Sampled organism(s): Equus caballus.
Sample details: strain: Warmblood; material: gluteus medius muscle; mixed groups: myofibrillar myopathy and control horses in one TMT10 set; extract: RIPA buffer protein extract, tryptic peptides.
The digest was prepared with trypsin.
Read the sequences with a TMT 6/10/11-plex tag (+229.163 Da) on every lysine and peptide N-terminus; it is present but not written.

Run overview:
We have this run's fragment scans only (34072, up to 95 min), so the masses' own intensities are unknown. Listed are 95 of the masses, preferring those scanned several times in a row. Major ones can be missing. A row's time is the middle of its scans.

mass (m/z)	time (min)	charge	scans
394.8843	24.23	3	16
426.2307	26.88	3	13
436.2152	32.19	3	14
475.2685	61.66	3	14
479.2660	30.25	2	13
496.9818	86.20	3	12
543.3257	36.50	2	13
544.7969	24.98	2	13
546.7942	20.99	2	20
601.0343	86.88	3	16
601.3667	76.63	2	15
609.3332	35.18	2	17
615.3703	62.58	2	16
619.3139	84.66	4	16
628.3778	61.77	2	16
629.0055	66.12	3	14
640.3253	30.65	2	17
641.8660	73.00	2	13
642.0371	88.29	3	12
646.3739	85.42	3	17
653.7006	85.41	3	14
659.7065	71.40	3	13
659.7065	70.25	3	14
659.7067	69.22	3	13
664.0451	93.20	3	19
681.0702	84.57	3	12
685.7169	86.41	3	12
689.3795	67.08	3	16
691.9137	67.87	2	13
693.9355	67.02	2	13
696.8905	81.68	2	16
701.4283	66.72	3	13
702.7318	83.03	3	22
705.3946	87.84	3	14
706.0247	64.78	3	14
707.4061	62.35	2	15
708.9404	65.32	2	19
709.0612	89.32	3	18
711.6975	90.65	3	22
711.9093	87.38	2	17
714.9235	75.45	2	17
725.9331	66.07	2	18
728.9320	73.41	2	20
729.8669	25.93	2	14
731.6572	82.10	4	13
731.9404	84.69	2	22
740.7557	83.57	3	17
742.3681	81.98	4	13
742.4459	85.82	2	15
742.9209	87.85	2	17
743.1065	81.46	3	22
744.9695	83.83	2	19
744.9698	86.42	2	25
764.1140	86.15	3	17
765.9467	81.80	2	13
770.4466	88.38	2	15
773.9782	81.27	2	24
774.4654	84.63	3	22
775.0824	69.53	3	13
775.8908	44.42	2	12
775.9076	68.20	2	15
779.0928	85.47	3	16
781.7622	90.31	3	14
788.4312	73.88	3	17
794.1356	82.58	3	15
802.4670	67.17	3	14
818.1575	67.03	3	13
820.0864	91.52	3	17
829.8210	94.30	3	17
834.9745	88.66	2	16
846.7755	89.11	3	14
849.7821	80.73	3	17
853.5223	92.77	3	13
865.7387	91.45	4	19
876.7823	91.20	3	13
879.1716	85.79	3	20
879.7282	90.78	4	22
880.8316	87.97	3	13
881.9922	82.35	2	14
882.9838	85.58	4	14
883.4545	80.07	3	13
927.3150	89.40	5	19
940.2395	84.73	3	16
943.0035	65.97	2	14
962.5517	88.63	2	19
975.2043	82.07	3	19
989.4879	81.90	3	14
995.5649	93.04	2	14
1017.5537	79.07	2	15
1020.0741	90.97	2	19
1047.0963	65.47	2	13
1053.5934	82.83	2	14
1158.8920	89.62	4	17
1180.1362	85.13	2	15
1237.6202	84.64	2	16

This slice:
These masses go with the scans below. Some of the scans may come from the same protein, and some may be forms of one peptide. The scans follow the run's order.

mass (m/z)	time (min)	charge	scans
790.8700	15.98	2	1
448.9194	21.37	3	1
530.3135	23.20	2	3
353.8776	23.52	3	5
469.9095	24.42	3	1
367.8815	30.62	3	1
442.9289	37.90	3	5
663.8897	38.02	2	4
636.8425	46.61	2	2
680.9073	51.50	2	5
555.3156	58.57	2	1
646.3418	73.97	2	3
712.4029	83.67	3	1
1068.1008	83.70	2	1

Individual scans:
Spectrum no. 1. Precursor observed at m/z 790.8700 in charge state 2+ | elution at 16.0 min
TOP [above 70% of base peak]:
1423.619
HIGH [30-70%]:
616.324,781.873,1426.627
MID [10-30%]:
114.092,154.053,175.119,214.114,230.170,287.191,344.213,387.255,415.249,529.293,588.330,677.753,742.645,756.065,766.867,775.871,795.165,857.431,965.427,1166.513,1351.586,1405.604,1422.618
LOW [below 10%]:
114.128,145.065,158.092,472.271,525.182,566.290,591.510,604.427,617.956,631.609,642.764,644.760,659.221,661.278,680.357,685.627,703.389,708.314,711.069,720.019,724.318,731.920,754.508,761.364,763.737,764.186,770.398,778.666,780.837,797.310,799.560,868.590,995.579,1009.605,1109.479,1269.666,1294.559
Putative peptide: GGAGGSPGSSSGSGSSR [very strong]
From: Protein phosphatase 1 regulatory subunit 14 (A0A9L0S131)
Peak assignments:
  175.119 y1
  724.318 y8
  965.427 y11
  1109.479 y13
  1294.559 y16
  287.191 b1
  344.213 b2
  415.249 b3
  472.271 b4
  529.293 b5
  616.324 b6
  770.398 b8
  857.431 b9
  158.092 y1-NH3
  387.255 a3
  588.330 a6
  781.873 parent-H2O(2+)
  230.170 cleaved tag

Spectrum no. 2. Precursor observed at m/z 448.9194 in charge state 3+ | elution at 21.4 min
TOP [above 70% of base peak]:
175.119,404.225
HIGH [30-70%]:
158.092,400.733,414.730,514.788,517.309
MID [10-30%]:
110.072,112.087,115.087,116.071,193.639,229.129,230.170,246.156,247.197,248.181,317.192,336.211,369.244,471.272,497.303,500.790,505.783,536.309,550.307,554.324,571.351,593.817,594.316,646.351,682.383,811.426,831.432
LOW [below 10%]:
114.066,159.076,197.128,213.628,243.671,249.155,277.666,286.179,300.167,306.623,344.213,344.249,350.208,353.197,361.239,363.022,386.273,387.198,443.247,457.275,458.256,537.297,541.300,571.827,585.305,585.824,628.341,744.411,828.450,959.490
Putative peptide: RQGQELSAAR [very strong]
From: UBX domain-containing protein 1 (UBXN1, F6S4B7)
Peak assignments:
  175.119 y1
  246.156 y2
  317.192 y3
  404.225 y4
  517.309 y5
  646.351 y6
  831.432 y8
  959.490 y9
  386.273 b1
  193.639 b1(2+)
  571.351 b3
  286.179 b3(2+)
  350.208 b4(2+)
  828.450 b5
  414.730 b5(2+)
  471.272 b6(2+)
  514.788 b7(2+)
  550.307 b8(2+)
  585.824 b9(2+)
  158.092 y1-NH3
  229.129 y2-NH3
  300.167 y3-NH3
  387.198 y4-NH3
  628.341 y6-H2O
  497.303 b2-NH3
  249.155 b2-NH3(2+)
  554.324 b3-NH3
  277.666 b3-NH3(2+)
  682.383 b4-NH3
  811.426 b5-NH3
  505.783 b7-H2O(2+)
  541.300 b8-H2O(2+)
  443.247 parent-NH3(3+)
  159.076 int. SA
  112.087 R-NH3 immonium
  230.170 cleaved tag

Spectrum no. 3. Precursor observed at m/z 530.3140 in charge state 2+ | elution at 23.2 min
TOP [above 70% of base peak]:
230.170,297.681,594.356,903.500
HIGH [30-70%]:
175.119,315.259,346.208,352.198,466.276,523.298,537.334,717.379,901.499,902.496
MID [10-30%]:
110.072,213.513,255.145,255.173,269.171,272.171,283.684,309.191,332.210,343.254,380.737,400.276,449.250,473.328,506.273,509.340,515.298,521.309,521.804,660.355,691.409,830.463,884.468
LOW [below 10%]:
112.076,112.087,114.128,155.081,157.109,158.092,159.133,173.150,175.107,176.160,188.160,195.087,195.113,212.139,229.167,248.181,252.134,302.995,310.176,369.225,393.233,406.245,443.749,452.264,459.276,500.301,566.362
Putative peptide: LGHGPPPR [very strong]
From: Histidine-rich glycoprotein (hrg, A0A915VF08)
Peak assignments:
  175.119 y1
  272.171 y2
  369.225 y3
  466.276 y4
  523.298 y5
  660.355 y6
  717.379 y7
  343.254 b1
  400.276 b2
  537.334 b3
  594.356 b4
  297.681 b4(2+)
  691.409 b5
  346.208 b5(2+)
  157.109 y1-H2O
  158.092 y1-NH3
  255.145 y2-NH3
  352.198 y3-NH3
  449.250 y4-NH3
  506.273 y5-NH3
  315.259 a1
  509.340 a3
  566.362 a4
  521.309 parent-H2O(2+)
  521.804 parent-NH3(2+)
  155.081 int. GP
  195.087 int. GH
  195.113 int. PP
  252.134 int. GPP
  110.072 H immonium
  112.087 R-NH3 immonium
  230.170 cleaved tag

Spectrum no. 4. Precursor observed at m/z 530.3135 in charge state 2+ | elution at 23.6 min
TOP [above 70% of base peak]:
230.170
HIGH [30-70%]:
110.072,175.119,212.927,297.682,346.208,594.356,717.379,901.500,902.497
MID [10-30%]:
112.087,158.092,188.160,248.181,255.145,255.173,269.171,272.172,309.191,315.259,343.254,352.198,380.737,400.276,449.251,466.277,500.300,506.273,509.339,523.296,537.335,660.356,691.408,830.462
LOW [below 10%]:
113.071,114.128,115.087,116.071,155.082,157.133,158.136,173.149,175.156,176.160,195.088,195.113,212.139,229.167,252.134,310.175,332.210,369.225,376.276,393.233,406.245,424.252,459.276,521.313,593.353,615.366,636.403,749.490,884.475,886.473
Same precursor as scan 3 and at about the same time. Recurring here: that scan's b5(2+), y1, y2, y3, y4, y5, y6 and y7.
Putative peptide: LGHGPPPR [very strong]
From: Histidine-rich glycoprotein (hrg, A0A915VF08)
Peak assignments:
  175.119 y1
  272.172 y2
  369.225 y3
  466.277 y4
  523.296 y5
  660.356 y6
  717.379 y7
  343.254 b1
  400.276 b2
  537.335 b3
  594.356 b4
  297.682 b4(2+)
  691.408 b5
  346.208 b5(2+)
  158.092 y1-NH3
  255.145 y2-NH3
  352.198 y3-NH3
  449.251 y4-NH3
  506.273 y5-NH3
  315.259 a1
  509.339 a3
  521.313 parent-H2O(2+)
  155.082 int. GP
  195.088 int. GH
  195.113 int. PP
  252.134 int. GPP
  110.072 H immonium
  112.087 R-NH3 immonium
  230.170 cleaved tag

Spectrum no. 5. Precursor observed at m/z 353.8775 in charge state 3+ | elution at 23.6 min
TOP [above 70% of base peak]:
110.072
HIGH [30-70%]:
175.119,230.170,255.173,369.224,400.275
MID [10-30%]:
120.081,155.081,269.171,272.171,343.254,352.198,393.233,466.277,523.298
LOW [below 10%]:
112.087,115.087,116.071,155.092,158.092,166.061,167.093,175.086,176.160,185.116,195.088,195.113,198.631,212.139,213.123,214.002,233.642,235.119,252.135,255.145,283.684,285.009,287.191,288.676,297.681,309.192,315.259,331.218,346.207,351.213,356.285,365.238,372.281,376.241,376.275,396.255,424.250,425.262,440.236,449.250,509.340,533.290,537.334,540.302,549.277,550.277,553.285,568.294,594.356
Same neutral mass as scan 4, at another charge and at about the same time. Shared peaks include that scan's b4, b4(2+), b5(2+), y1, y2, y3, y4 and y5.
Putative peptide: LGHGPPPR [very strong]
From: Histidine-rich glycoprotein (hrg, A0A915VF08)
Peak assignments:
  175.119 y1
  272.171 y2
  369.224 y3
  185.116 y3(2+)
  466.277 y4
  233.642 y4(2+)
  523.298 y5
  343.254 b1
  400.275 b2
  537.334 b3
  269.171 b3(2+)
  594.356 b4
  297.681 b4(2+)
  346.207 b5(2+)
  158.092 y1-NH3
  255.145 y2-NH3
  351.213 y3-H2O
  352.198 y3-NH3
  449.250 y4-NH3
  288.676 b4-H2O(2+)
  315.259 a1
  372.281 a2
  509.340 a3
  155.081 int. GP
  167.093 int. GH-CO
  195.088 int. GH
  195.113 int. PP
  252.135 int. GPP
  110.072 H immonium
  112.087 R-NH3 immonium
  230.170 cleaved tag

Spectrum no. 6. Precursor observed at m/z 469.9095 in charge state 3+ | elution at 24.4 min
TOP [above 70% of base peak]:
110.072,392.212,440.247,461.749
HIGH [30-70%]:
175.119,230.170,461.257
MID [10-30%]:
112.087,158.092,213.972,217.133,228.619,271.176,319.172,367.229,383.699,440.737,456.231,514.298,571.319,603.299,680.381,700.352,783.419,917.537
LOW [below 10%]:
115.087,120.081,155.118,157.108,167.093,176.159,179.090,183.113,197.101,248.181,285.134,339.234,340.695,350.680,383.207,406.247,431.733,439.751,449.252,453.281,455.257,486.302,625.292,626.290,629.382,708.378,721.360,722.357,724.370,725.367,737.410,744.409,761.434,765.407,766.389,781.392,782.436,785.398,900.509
Putative peptide: HFGHPFHSGR [very strong]
From: Histidine-rich glycoprotein (hrg, A0A915VF08)
Peak assignments:
  175.119 y1
  319.172 y3
  456.231 y4
  228.619 y4(2+)
  603.299 y5
  700.352 y6
  350.680 y6(2+)
  367.229 b1
  514.298 b2
  571.319 b3
  708.378 b4
  157.108 y1-H2O
  158.092 y1-NH3
  339.234 a1
  486.302 a2
  680.381 a4
  110.072 H immonium
  112.087 R-NH3 immonium
  120.081 F immonium
  230.170 cleaved tag

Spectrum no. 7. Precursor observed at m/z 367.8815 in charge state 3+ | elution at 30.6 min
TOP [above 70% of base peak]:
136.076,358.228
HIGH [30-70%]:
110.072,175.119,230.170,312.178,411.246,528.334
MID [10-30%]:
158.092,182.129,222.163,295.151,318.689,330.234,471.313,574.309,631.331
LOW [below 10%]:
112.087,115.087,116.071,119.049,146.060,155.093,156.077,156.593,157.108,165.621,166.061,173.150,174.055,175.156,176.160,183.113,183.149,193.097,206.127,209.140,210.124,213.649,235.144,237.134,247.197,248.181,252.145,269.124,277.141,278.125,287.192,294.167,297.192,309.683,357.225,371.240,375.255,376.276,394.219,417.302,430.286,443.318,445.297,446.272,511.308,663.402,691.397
Putative peptide: QIGYVHR [very strong]
From: Histidine-rich glycoprotein (hrg, A0A915VF08)
Peak assignments:
  175.119 y1
  312.178 y2
  156.593 y2(2+)
  411.246 y3
  206.127 y3(2+)
  574.309 y4
  631.331 y5
  358.228 b1
  471.313 b2
  528.334 b3
  691.397 b4
  157.108 y1-H2O
  158.092 y1-NH3
  294.167 y2-H2O
  295.151 y2-NH3
  394.219 y3-NH3
  511.308 b3-NH3
  330.234 a1
  443.318 a2
  663.402 a4
  209.140 int. VH-CO
  237.134 int. VH
  110.072 H immonium
  112.087 R-NH3 immonium
  136.076 Y immonium
  230.170 cleaved tag

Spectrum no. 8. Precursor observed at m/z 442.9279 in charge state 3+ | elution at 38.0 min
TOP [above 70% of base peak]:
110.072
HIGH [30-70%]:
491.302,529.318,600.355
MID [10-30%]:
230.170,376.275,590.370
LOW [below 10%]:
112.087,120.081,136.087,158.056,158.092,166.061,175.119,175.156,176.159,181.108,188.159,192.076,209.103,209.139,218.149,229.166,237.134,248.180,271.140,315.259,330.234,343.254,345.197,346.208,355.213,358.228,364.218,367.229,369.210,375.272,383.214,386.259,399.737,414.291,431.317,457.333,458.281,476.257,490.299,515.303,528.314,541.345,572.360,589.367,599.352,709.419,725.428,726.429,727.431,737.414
Putative peptide: IADAHVDK [very strong]
From: Histidine-rich glycoprotein (hrg, A0A915VF08)
Peak assignments:
  376.275 y1
  491.302 y2
  590.370 y3
  727.431 y4
  364.218 y4(2+)
  399.737 y5(2+)
  343.254 b1
  414.291 b2
  529.318 b3
  600.355 b4
  737.414 b5
  369.210 b5(2+)
  476.257 b7(2+)
  572.360 y3-H2O
  709.419 y4-H2O
  355.213 y4-H2O(2+)
  315.259 a1
  181.108 int. AH-CO
  209.103 int. AH
  209.139 int. HV-CO
  237.134 int. HV
  110.072 H immonium
  230.170 cleaved tag

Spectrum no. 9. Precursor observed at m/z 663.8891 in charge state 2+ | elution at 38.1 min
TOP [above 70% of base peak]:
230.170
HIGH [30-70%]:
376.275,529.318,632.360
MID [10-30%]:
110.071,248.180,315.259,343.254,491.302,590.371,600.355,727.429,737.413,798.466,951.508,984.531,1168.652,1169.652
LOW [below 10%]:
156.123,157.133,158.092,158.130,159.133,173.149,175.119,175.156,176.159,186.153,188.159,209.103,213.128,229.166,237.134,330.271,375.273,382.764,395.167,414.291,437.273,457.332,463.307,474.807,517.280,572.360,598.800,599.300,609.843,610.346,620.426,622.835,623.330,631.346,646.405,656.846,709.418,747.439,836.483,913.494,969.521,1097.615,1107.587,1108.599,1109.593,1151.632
The same neutral mass as scan 8, at another charge and at about the same time. The peaks in common include that scan's b2, b3, b4, b5, y1, y2, y3 and y4.
Putative peptide: IADAHVDK [very strong]
From: Histidine-rich glycoprotein (hrg, A0A915VF08)
Peak assignments:
  376.275 y1
  491.302 y2
  590.371 y3
  727.429 y4
  798.466 y5
  913.494 y6
  984.531 y7
  343.254 b1
  414.291 b2
  529.318 b3
  600.355 b4
  737.413 b5
  836.483 b6
  951.508 b7
  572.360 y3-H2O
  709.418 y4-H2O
  315.259 a1
  209.103 int. AH
  237.134 int. HV
  395.167 int. ADAH
  110.071 H immonium
  230.170 cleaved tag

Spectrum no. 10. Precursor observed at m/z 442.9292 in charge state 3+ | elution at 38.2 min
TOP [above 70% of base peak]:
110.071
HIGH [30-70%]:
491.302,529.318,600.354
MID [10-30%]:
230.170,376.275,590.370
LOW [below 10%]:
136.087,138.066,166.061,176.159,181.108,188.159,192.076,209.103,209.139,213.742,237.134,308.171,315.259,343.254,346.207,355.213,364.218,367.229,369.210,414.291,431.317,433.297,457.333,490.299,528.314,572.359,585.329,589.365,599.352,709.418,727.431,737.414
Same neutral mass as scan 9, in a different charge state and at about the same time. Recurring here: that scan's b2, b3, b4, b5, y1, y2, y3 and y4.
Putative peptide: IADAHVDK [very strong]
From: Histidine-rich glycoprotein (hrg, A0A915VF08)
Peak assignments:
  376.275 y1
  491.302 y2
  590.370 y3
  727.431 y4
  364.218 y4(2+)
  343.254 b1
  414.291 b2
  529.318 b3
  600.354 b4
  737.414 b5
  369.210 b5(2+)
  572.359 y3-H2O
  709.418 y4-H2O
  355.213 y4-H2O(2+)
  315.259 a1
  181.108 int. AH-CO
  209.103 int. AH
  209.139 int. HV-CO
  237.134 int. HV
  308.171 int. AHV
  110.071 H immonium
  230.170 cleaved tag

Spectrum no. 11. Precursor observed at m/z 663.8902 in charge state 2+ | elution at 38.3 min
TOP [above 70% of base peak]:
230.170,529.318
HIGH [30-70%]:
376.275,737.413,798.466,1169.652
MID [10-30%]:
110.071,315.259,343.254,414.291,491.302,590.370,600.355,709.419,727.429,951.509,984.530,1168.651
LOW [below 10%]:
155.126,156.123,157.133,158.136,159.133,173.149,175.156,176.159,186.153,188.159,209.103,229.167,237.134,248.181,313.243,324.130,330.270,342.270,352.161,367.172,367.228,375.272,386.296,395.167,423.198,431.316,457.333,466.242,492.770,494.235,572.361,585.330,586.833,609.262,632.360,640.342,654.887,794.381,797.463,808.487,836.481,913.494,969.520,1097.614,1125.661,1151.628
Same neutral mass as scan 10, at another charge and at about the same time. The peaks in common include scan 10's b2, b3, b4, b5, y1, y2, y3 and y4.
Putative peptide: IADAHVDK [very strong]
From: Histidine-rich glycoprotein (hrg, A0A915VF08)
Peak assignments:
  376.275 y1
  491.302 y2
  590.370 y3
  727.429 y4
  798.466 y5
  913.494 y6
  984.530 y7
  492.770 y7(2+)
  343.254 b1
  414.291 b2
  529.318 b3
  600.355 b4
  737.413 b5
  836.481 b6
  951.509 b7
  572.361 y3-H2O
  709.419 y4-H2O
  315.259 a1
  386.296 a2
  808.487 a6
  654.887 parent-H2O(2+)
  209.103 int. AH
  237.134 int. HV
  324.130 int. DAH
  352.161 int. HVD
  395.167 int. ADAH
  423.198 int. DAHV
  110.071 H immonium
  230.170 cleaved tag

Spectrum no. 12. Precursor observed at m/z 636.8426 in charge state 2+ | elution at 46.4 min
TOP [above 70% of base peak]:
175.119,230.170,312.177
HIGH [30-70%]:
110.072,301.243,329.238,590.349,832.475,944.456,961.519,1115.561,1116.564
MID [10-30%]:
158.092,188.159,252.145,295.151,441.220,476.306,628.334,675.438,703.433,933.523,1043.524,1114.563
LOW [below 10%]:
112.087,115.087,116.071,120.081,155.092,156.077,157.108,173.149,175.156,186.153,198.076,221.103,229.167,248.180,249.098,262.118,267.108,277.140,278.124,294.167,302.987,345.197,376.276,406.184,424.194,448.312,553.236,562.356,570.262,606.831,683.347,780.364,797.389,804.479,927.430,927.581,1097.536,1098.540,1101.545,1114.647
Putative peptide: VFNLEEHR [very strong]
From: Histidine-rich glycoprotein (hrg, A0A915VF08)
Peak assignments:
  175.119 y1
  312.177 y2
  441.220 y3
  570.262 y4
  683.347 y5
  797.389 y6
  944.456 y7
  329.238 b1
  476.306 b2
  590.349 b3
  703.433 b4
  832.475 b5
  961.519 b6
  157.108 y1-H2O
  158.092 y1-NH3
  294.167 y2-H2O
  295.151 y2-NH3
  424.194 y3-NH3
  553.236 y4-NH3
  780.364 y6-NH3
  927.430 y7-NH3
  301.243 a1
  448.312 a2
  562.356 a3
  675.438 a4
  804.479 a5
  933.523 a6
  628.334 parent-NH3(2+)
  249.098 int. EH-H2O
  262.118 int. FN
  267.108 int. EH
  110.072 H immonium
  112.087 R-NH3 immonium
  120.081 F immonium
  230.170 cleaved tag

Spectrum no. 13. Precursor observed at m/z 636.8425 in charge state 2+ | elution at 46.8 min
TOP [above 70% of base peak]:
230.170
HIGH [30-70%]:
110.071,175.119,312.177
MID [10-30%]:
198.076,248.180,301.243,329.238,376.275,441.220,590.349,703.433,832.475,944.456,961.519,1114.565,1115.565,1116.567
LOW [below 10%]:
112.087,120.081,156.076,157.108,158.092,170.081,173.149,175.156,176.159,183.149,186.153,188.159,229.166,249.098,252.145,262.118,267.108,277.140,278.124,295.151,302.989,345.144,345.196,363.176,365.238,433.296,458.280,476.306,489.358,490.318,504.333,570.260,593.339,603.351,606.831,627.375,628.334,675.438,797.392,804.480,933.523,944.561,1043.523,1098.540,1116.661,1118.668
Same precursor as scan 12 and at about the same time. Shared peaks include scan 12's b5, b6, y1, y2, y3, y4, y6 and y7.
Putative peptide: VFNLEEHR [very strong]
From: Histidine-rich glycoprotein (hrg, A0A915VF08)
Peak assignments:
  175.119 y1
  312.177 y2
  441.220 y3
  570.260 y4
  797.392 y6
  944.456 y7
  329.238 b1
  476.306 b2
  590.349 b3
  703.433 b4
  832.475 b5
  961.519 b6
  157.108 y1-H2O
  158.092 y1-NH3
  295.151 y2-NH3
  301.243 a1
  675.438 a4
  804.480 a5
  933.523 a6
  628.334 parent-NH3(2+)
  249.098 int. EH-H2O
  262.118 int. FN
  267.108 int. EH
  110.071 H immonium
  112.087 R-NH3 immonium
  120.081 F immonium
  230.170 cleaved tag

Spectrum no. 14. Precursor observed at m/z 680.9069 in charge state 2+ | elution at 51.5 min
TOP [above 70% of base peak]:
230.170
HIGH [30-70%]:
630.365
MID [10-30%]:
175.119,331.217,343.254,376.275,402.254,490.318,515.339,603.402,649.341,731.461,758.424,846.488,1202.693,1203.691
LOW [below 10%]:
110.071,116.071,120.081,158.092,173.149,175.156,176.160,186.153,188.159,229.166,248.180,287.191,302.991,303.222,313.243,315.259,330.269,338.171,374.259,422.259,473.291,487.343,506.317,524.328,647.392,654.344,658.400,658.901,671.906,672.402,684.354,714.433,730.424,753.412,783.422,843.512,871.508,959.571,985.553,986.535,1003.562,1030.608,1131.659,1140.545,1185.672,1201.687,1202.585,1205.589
Putative peptide: TALDQINK [very strong]
From: Histidine-rich glycoprotein (hrg, A0A915VF08)
Peak assignments:
  376.275 y1
  490.318 y2
  603.402 y3
  731.461 y4
  846.488 y5
  959.571 y6
  1030.608 y7
  331.217 b1
  402.254 b2
  515.339 b3
  630.365 b4
  758.424 b5
  871.508 b6
  985.553 b7
  473.291 y2-NH3
  714.433 y4-NH3
  303.222 a1
  374.259 a2
  487.343 a3
  730.424 a5
  843.512 a6
  671.906 parent-H2O(2+)
  672.402 parent-NH3(2+)
  230.170 cleaved tag

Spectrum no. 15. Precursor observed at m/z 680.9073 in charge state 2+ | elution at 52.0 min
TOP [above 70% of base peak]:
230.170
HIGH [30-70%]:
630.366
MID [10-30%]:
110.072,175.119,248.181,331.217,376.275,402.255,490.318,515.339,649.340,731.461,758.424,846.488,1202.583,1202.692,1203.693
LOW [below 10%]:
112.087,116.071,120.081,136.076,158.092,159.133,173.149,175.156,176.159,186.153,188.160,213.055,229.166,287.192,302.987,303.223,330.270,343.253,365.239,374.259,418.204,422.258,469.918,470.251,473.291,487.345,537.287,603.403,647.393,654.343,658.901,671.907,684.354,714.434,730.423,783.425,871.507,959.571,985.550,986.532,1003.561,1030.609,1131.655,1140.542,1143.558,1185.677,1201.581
Same precursor as scan 14 and at about the same time. Recurring here: scan 14's b7, y1, y2, y3, y4, y5, y6 and y7.
Putative peptide: TALDQINK [very strong]
From: Histidine-rich glycoprotein (hrg, A0A915VF08)
Peak assignments:
  376.275 y1
  490.318 y2
  603.403 y3
  731.461 y4
  846.488 y5
  959.571 y6
  1030.609 y7
  331.217 b1
  402.255 b2
  515.339 b3
  630.366 b4
  758.424 b5
  871.507 b6
  985.550 b7
  473.291 y2-NH3
  714.434 y4-NH3
  303.223 a1
  374.259 a2
  487.345 a3
  671.907 parent-H2O(2+)
  230.170 cleaved tag

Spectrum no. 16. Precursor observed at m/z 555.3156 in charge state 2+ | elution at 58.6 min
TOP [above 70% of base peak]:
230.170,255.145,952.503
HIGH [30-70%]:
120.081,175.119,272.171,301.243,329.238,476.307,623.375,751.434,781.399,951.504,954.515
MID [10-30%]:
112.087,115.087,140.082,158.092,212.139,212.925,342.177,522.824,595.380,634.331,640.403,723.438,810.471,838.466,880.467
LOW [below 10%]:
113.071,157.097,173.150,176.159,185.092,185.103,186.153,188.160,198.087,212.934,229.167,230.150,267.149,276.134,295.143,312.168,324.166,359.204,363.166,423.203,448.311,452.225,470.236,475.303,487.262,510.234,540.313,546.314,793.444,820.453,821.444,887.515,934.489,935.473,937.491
Putative peptide: VFFQSPR [very strong]
From: Protein phosphatase 1 regulatory subunit 14 (A0A9L0S131)
Peak assignments:
  175.119 y1
  272.171 y2
  359.204 y3
  487.262 y4
  634.331 y5
  781.399 y6
  329.238 b1
  476.307 b2
  623.375 b3
  751.434 b4
  838.466 b5
  158.092 y1-NH3
  255.145 y2-NH3
  342.177 y3-NH3
  470.236 y4-NH3
  820.453 b5-H2O
  821.444 b5-NH3
  301.243 a1
  448.311 a2
  595.380 a3
  723.438 a4
  810.471 a5
  546.314 parent-H2O(2+)
  157.097 int. SP-CO
  185.092 int. SP
  267.149 int. FF-CO
  276.134 int. FQ
  295.143 int. FF
  363.166 int. FQS
  423.203 int. FFQ
  510.234 int. FFQS
  112.087 R-NH3 immonium
  120.081 F immonium
  230.170 cleaved tag

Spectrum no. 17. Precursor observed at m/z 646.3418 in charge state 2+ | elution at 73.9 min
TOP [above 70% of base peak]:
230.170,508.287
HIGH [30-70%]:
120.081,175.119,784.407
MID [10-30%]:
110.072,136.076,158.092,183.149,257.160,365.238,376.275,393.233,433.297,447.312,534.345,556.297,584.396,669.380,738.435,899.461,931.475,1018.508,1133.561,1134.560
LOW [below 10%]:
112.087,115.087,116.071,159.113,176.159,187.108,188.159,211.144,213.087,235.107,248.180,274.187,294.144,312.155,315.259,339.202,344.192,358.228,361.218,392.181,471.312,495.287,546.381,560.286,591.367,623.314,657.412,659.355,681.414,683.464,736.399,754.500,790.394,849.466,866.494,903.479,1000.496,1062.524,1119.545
Putative peptide: YYLDFSVR [very strong]
From: Histidine-rich glycoprotein (hrg, A0A915VF08)
Peak assignments:
  175.119 y1
  274.187 y2
  361.218 y3
  508.287 y4
  623.314 y5
  736.399 y6
  899.461 y7
  393.233 b1
  556.297 b2
  669.380 b3
  784.407 b4
  931.475 b5
  1018.508 b6
  158.092 y1-NH3
  257.160 y2-NH3
  344.192 y3-NH3
  1000.496 b6-H2O
  365.238 a1
  159.113 int. SV-CO
  187.108 int. SV
  235.107 int. FS
  392.181 int. YLD
  112.087 R-NH3 immonium
  120.081 F immonium
  136.076 Y immonium
  230.170 cleaved tag
Probably mixed in: QSDVMIVAGTLTNK, charge 3, m/z 645.70; its peaks: y1 376.275, b3 560.286, y3 591.367, b4 659.355, b5 790.394, b6 903.479

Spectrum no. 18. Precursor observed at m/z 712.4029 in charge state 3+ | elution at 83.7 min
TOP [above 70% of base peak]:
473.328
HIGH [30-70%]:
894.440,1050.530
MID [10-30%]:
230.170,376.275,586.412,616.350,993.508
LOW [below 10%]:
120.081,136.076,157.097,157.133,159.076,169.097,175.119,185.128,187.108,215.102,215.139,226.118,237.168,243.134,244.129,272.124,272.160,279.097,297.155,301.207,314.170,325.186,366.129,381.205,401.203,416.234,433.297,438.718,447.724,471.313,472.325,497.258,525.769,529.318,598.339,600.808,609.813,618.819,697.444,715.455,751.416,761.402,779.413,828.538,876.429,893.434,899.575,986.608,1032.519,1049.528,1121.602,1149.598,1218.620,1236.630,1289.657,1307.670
Putative peptide: ADLSYDVGVSALEIPK [very strong]
From: Histidine-rich glycoprotein (hrg, A0A915VF08)
Peak assignments:
  376.275 y1
  473.328 y2
  237.168 y2(2+)
  586.412 y3
  715.455 y4
  828.538 y5
  899.575 y6
  986.608 y7
  301.207 b1
  416.234 b2
  529.318 b3
  616.350 b4
  779.413 b5
  894.440 b6
  993.508 b7
  1050.530 b8
  1149.598 b9
  1236.630 b10
  1307.670 b11
  697.444 y4-H2O
  598.339 b4-H2O
  761.402 b5-H2O
  876.429 b6-H2O
  1032.519 b8-H2O
  1218.620 b10-H2O
  1289.657 b11-H2O
  751.416 a5
  1121.602 a9
  157.097 int. VG
  157.133 int. AL-CO
  159.076 int. SA
  169.097 int. VS-H2O
  185.128 int. AL
  187.108 int. VS
  215.102 int. DV
  215.139 int. LE-CO
  226.118 int. GVS-H2O
  243.134 int. LE
  244.129 int. GVS
  272.124 int. DVG
  272.160 int. SAL
  279.097 int. YD
  314.170 int. ALE
  366.129 int. SYD
  401.203 int. SALE
  136.076 Y immonium
  230.170 cleaved tag

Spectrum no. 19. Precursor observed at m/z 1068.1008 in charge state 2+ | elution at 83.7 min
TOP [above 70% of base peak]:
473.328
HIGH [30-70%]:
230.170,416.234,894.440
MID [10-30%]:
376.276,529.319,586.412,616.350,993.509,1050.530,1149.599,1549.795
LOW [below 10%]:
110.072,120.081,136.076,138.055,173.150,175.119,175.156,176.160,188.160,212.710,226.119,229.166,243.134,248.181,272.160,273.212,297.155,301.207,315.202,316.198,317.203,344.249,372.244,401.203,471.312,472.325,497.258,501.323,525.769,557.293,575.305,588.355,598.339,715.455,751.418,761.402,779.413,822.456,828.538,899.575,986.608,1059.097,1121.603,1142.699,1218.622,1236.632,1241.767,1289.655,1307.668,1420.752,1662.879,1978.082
Same neutral mass as scan 18, in a different charge state and at about the same time. Shared peaks include scan 18's b11, y1, y2, y3, y4, y5, y6 and y7.
Putative peptide: ADLSYDVGVSALEIPK [very strong]
From: Histidine-rich glycoprotein (hrg, A0A915VF08)
Peak assignments:
  376.276 y1
  473.328 y2
  586.412 y3
  715.455 y4
  828.538 y5
  899.575 y6
  986.608 y7
  1142.699 y9
  1241.767 y10
  301.207 b1
  416.234 b2
  529.319 b3
  616.350 b4
  779.413 b5
  894.440 b6
  993.509 b7
  1050.530 b8
  1149.599 b9
  1236.632 b10
  1307.668 b11
  1420.752 b12
  1549.795 b13
  1662.879 b14
  598.339 b4-H2O
  761.402 b5-H2O
  1218.622 b10-H2O
  1289.655 b11-H2O
  273.212 a1
  501.323 a3
  588.355 a4
  751.418 a5
  1121.603 a9
  1059.097 parent-H2O(2+)
  243.134 int. LE
  272.160 int. SAL
  401.203 int. SALE
  136.076 Y immonium
  230.170 cleaved tag

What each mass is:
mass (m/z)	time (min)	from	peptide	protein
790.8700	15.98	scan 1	GGAGGSPGSSSGSGSSR	Protein phosphatase 1 regulatory subunit 14 (A0A9L0S131)
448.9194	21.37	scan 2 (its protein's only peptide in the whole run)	RQGQELSAAR	UBXN1 (rests on one peptide)
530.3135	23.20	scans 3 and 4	LGHGPPPR	hrg
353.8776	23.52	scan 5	LGHGPPPR	hrg
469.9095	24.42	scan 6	HFGHPFHSGR	hrg
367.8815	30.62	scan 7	QIGYVHR	hrg
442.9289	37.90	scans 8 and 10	IADAHVDK	hrg
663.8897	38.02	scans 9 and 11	IADAHVDK	hrg
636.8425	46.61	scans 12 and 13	VFNLEEHR	hrg
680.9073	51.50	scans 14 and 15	TALDQINK	hrg
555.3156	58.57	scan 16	VFFQSPR	Protein phosphatase 1 regulatory subunit 14 (A0A9L0S131)
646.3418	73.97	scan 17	YYLDFSVR	hrg
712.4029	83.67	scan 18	ADLSYDVGVSALEIPK	hrg
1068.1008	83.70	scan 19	ADLSYDVGVSALEIPK	hrg

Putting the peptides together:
- Scans 1 and 16: 2 peptides of Protein phosphatase 1 regulatory subunit 14 (A0A9L0S131). These scans cover residues 216-239 of its 413 residues.
- Scans 3, 4, 5, 6, 7, 8, 9, 10, 11, 12, 13, 14, 15, 17, 18 and 19: 8 peptides of Histidine-rich glycoprotein (hrg, A0A915VF08). These scans cover residues 36-43, 56-63, 197-204, 223-238, 246-253, 261-270, 413-420 and 438-444 of its 509 residues.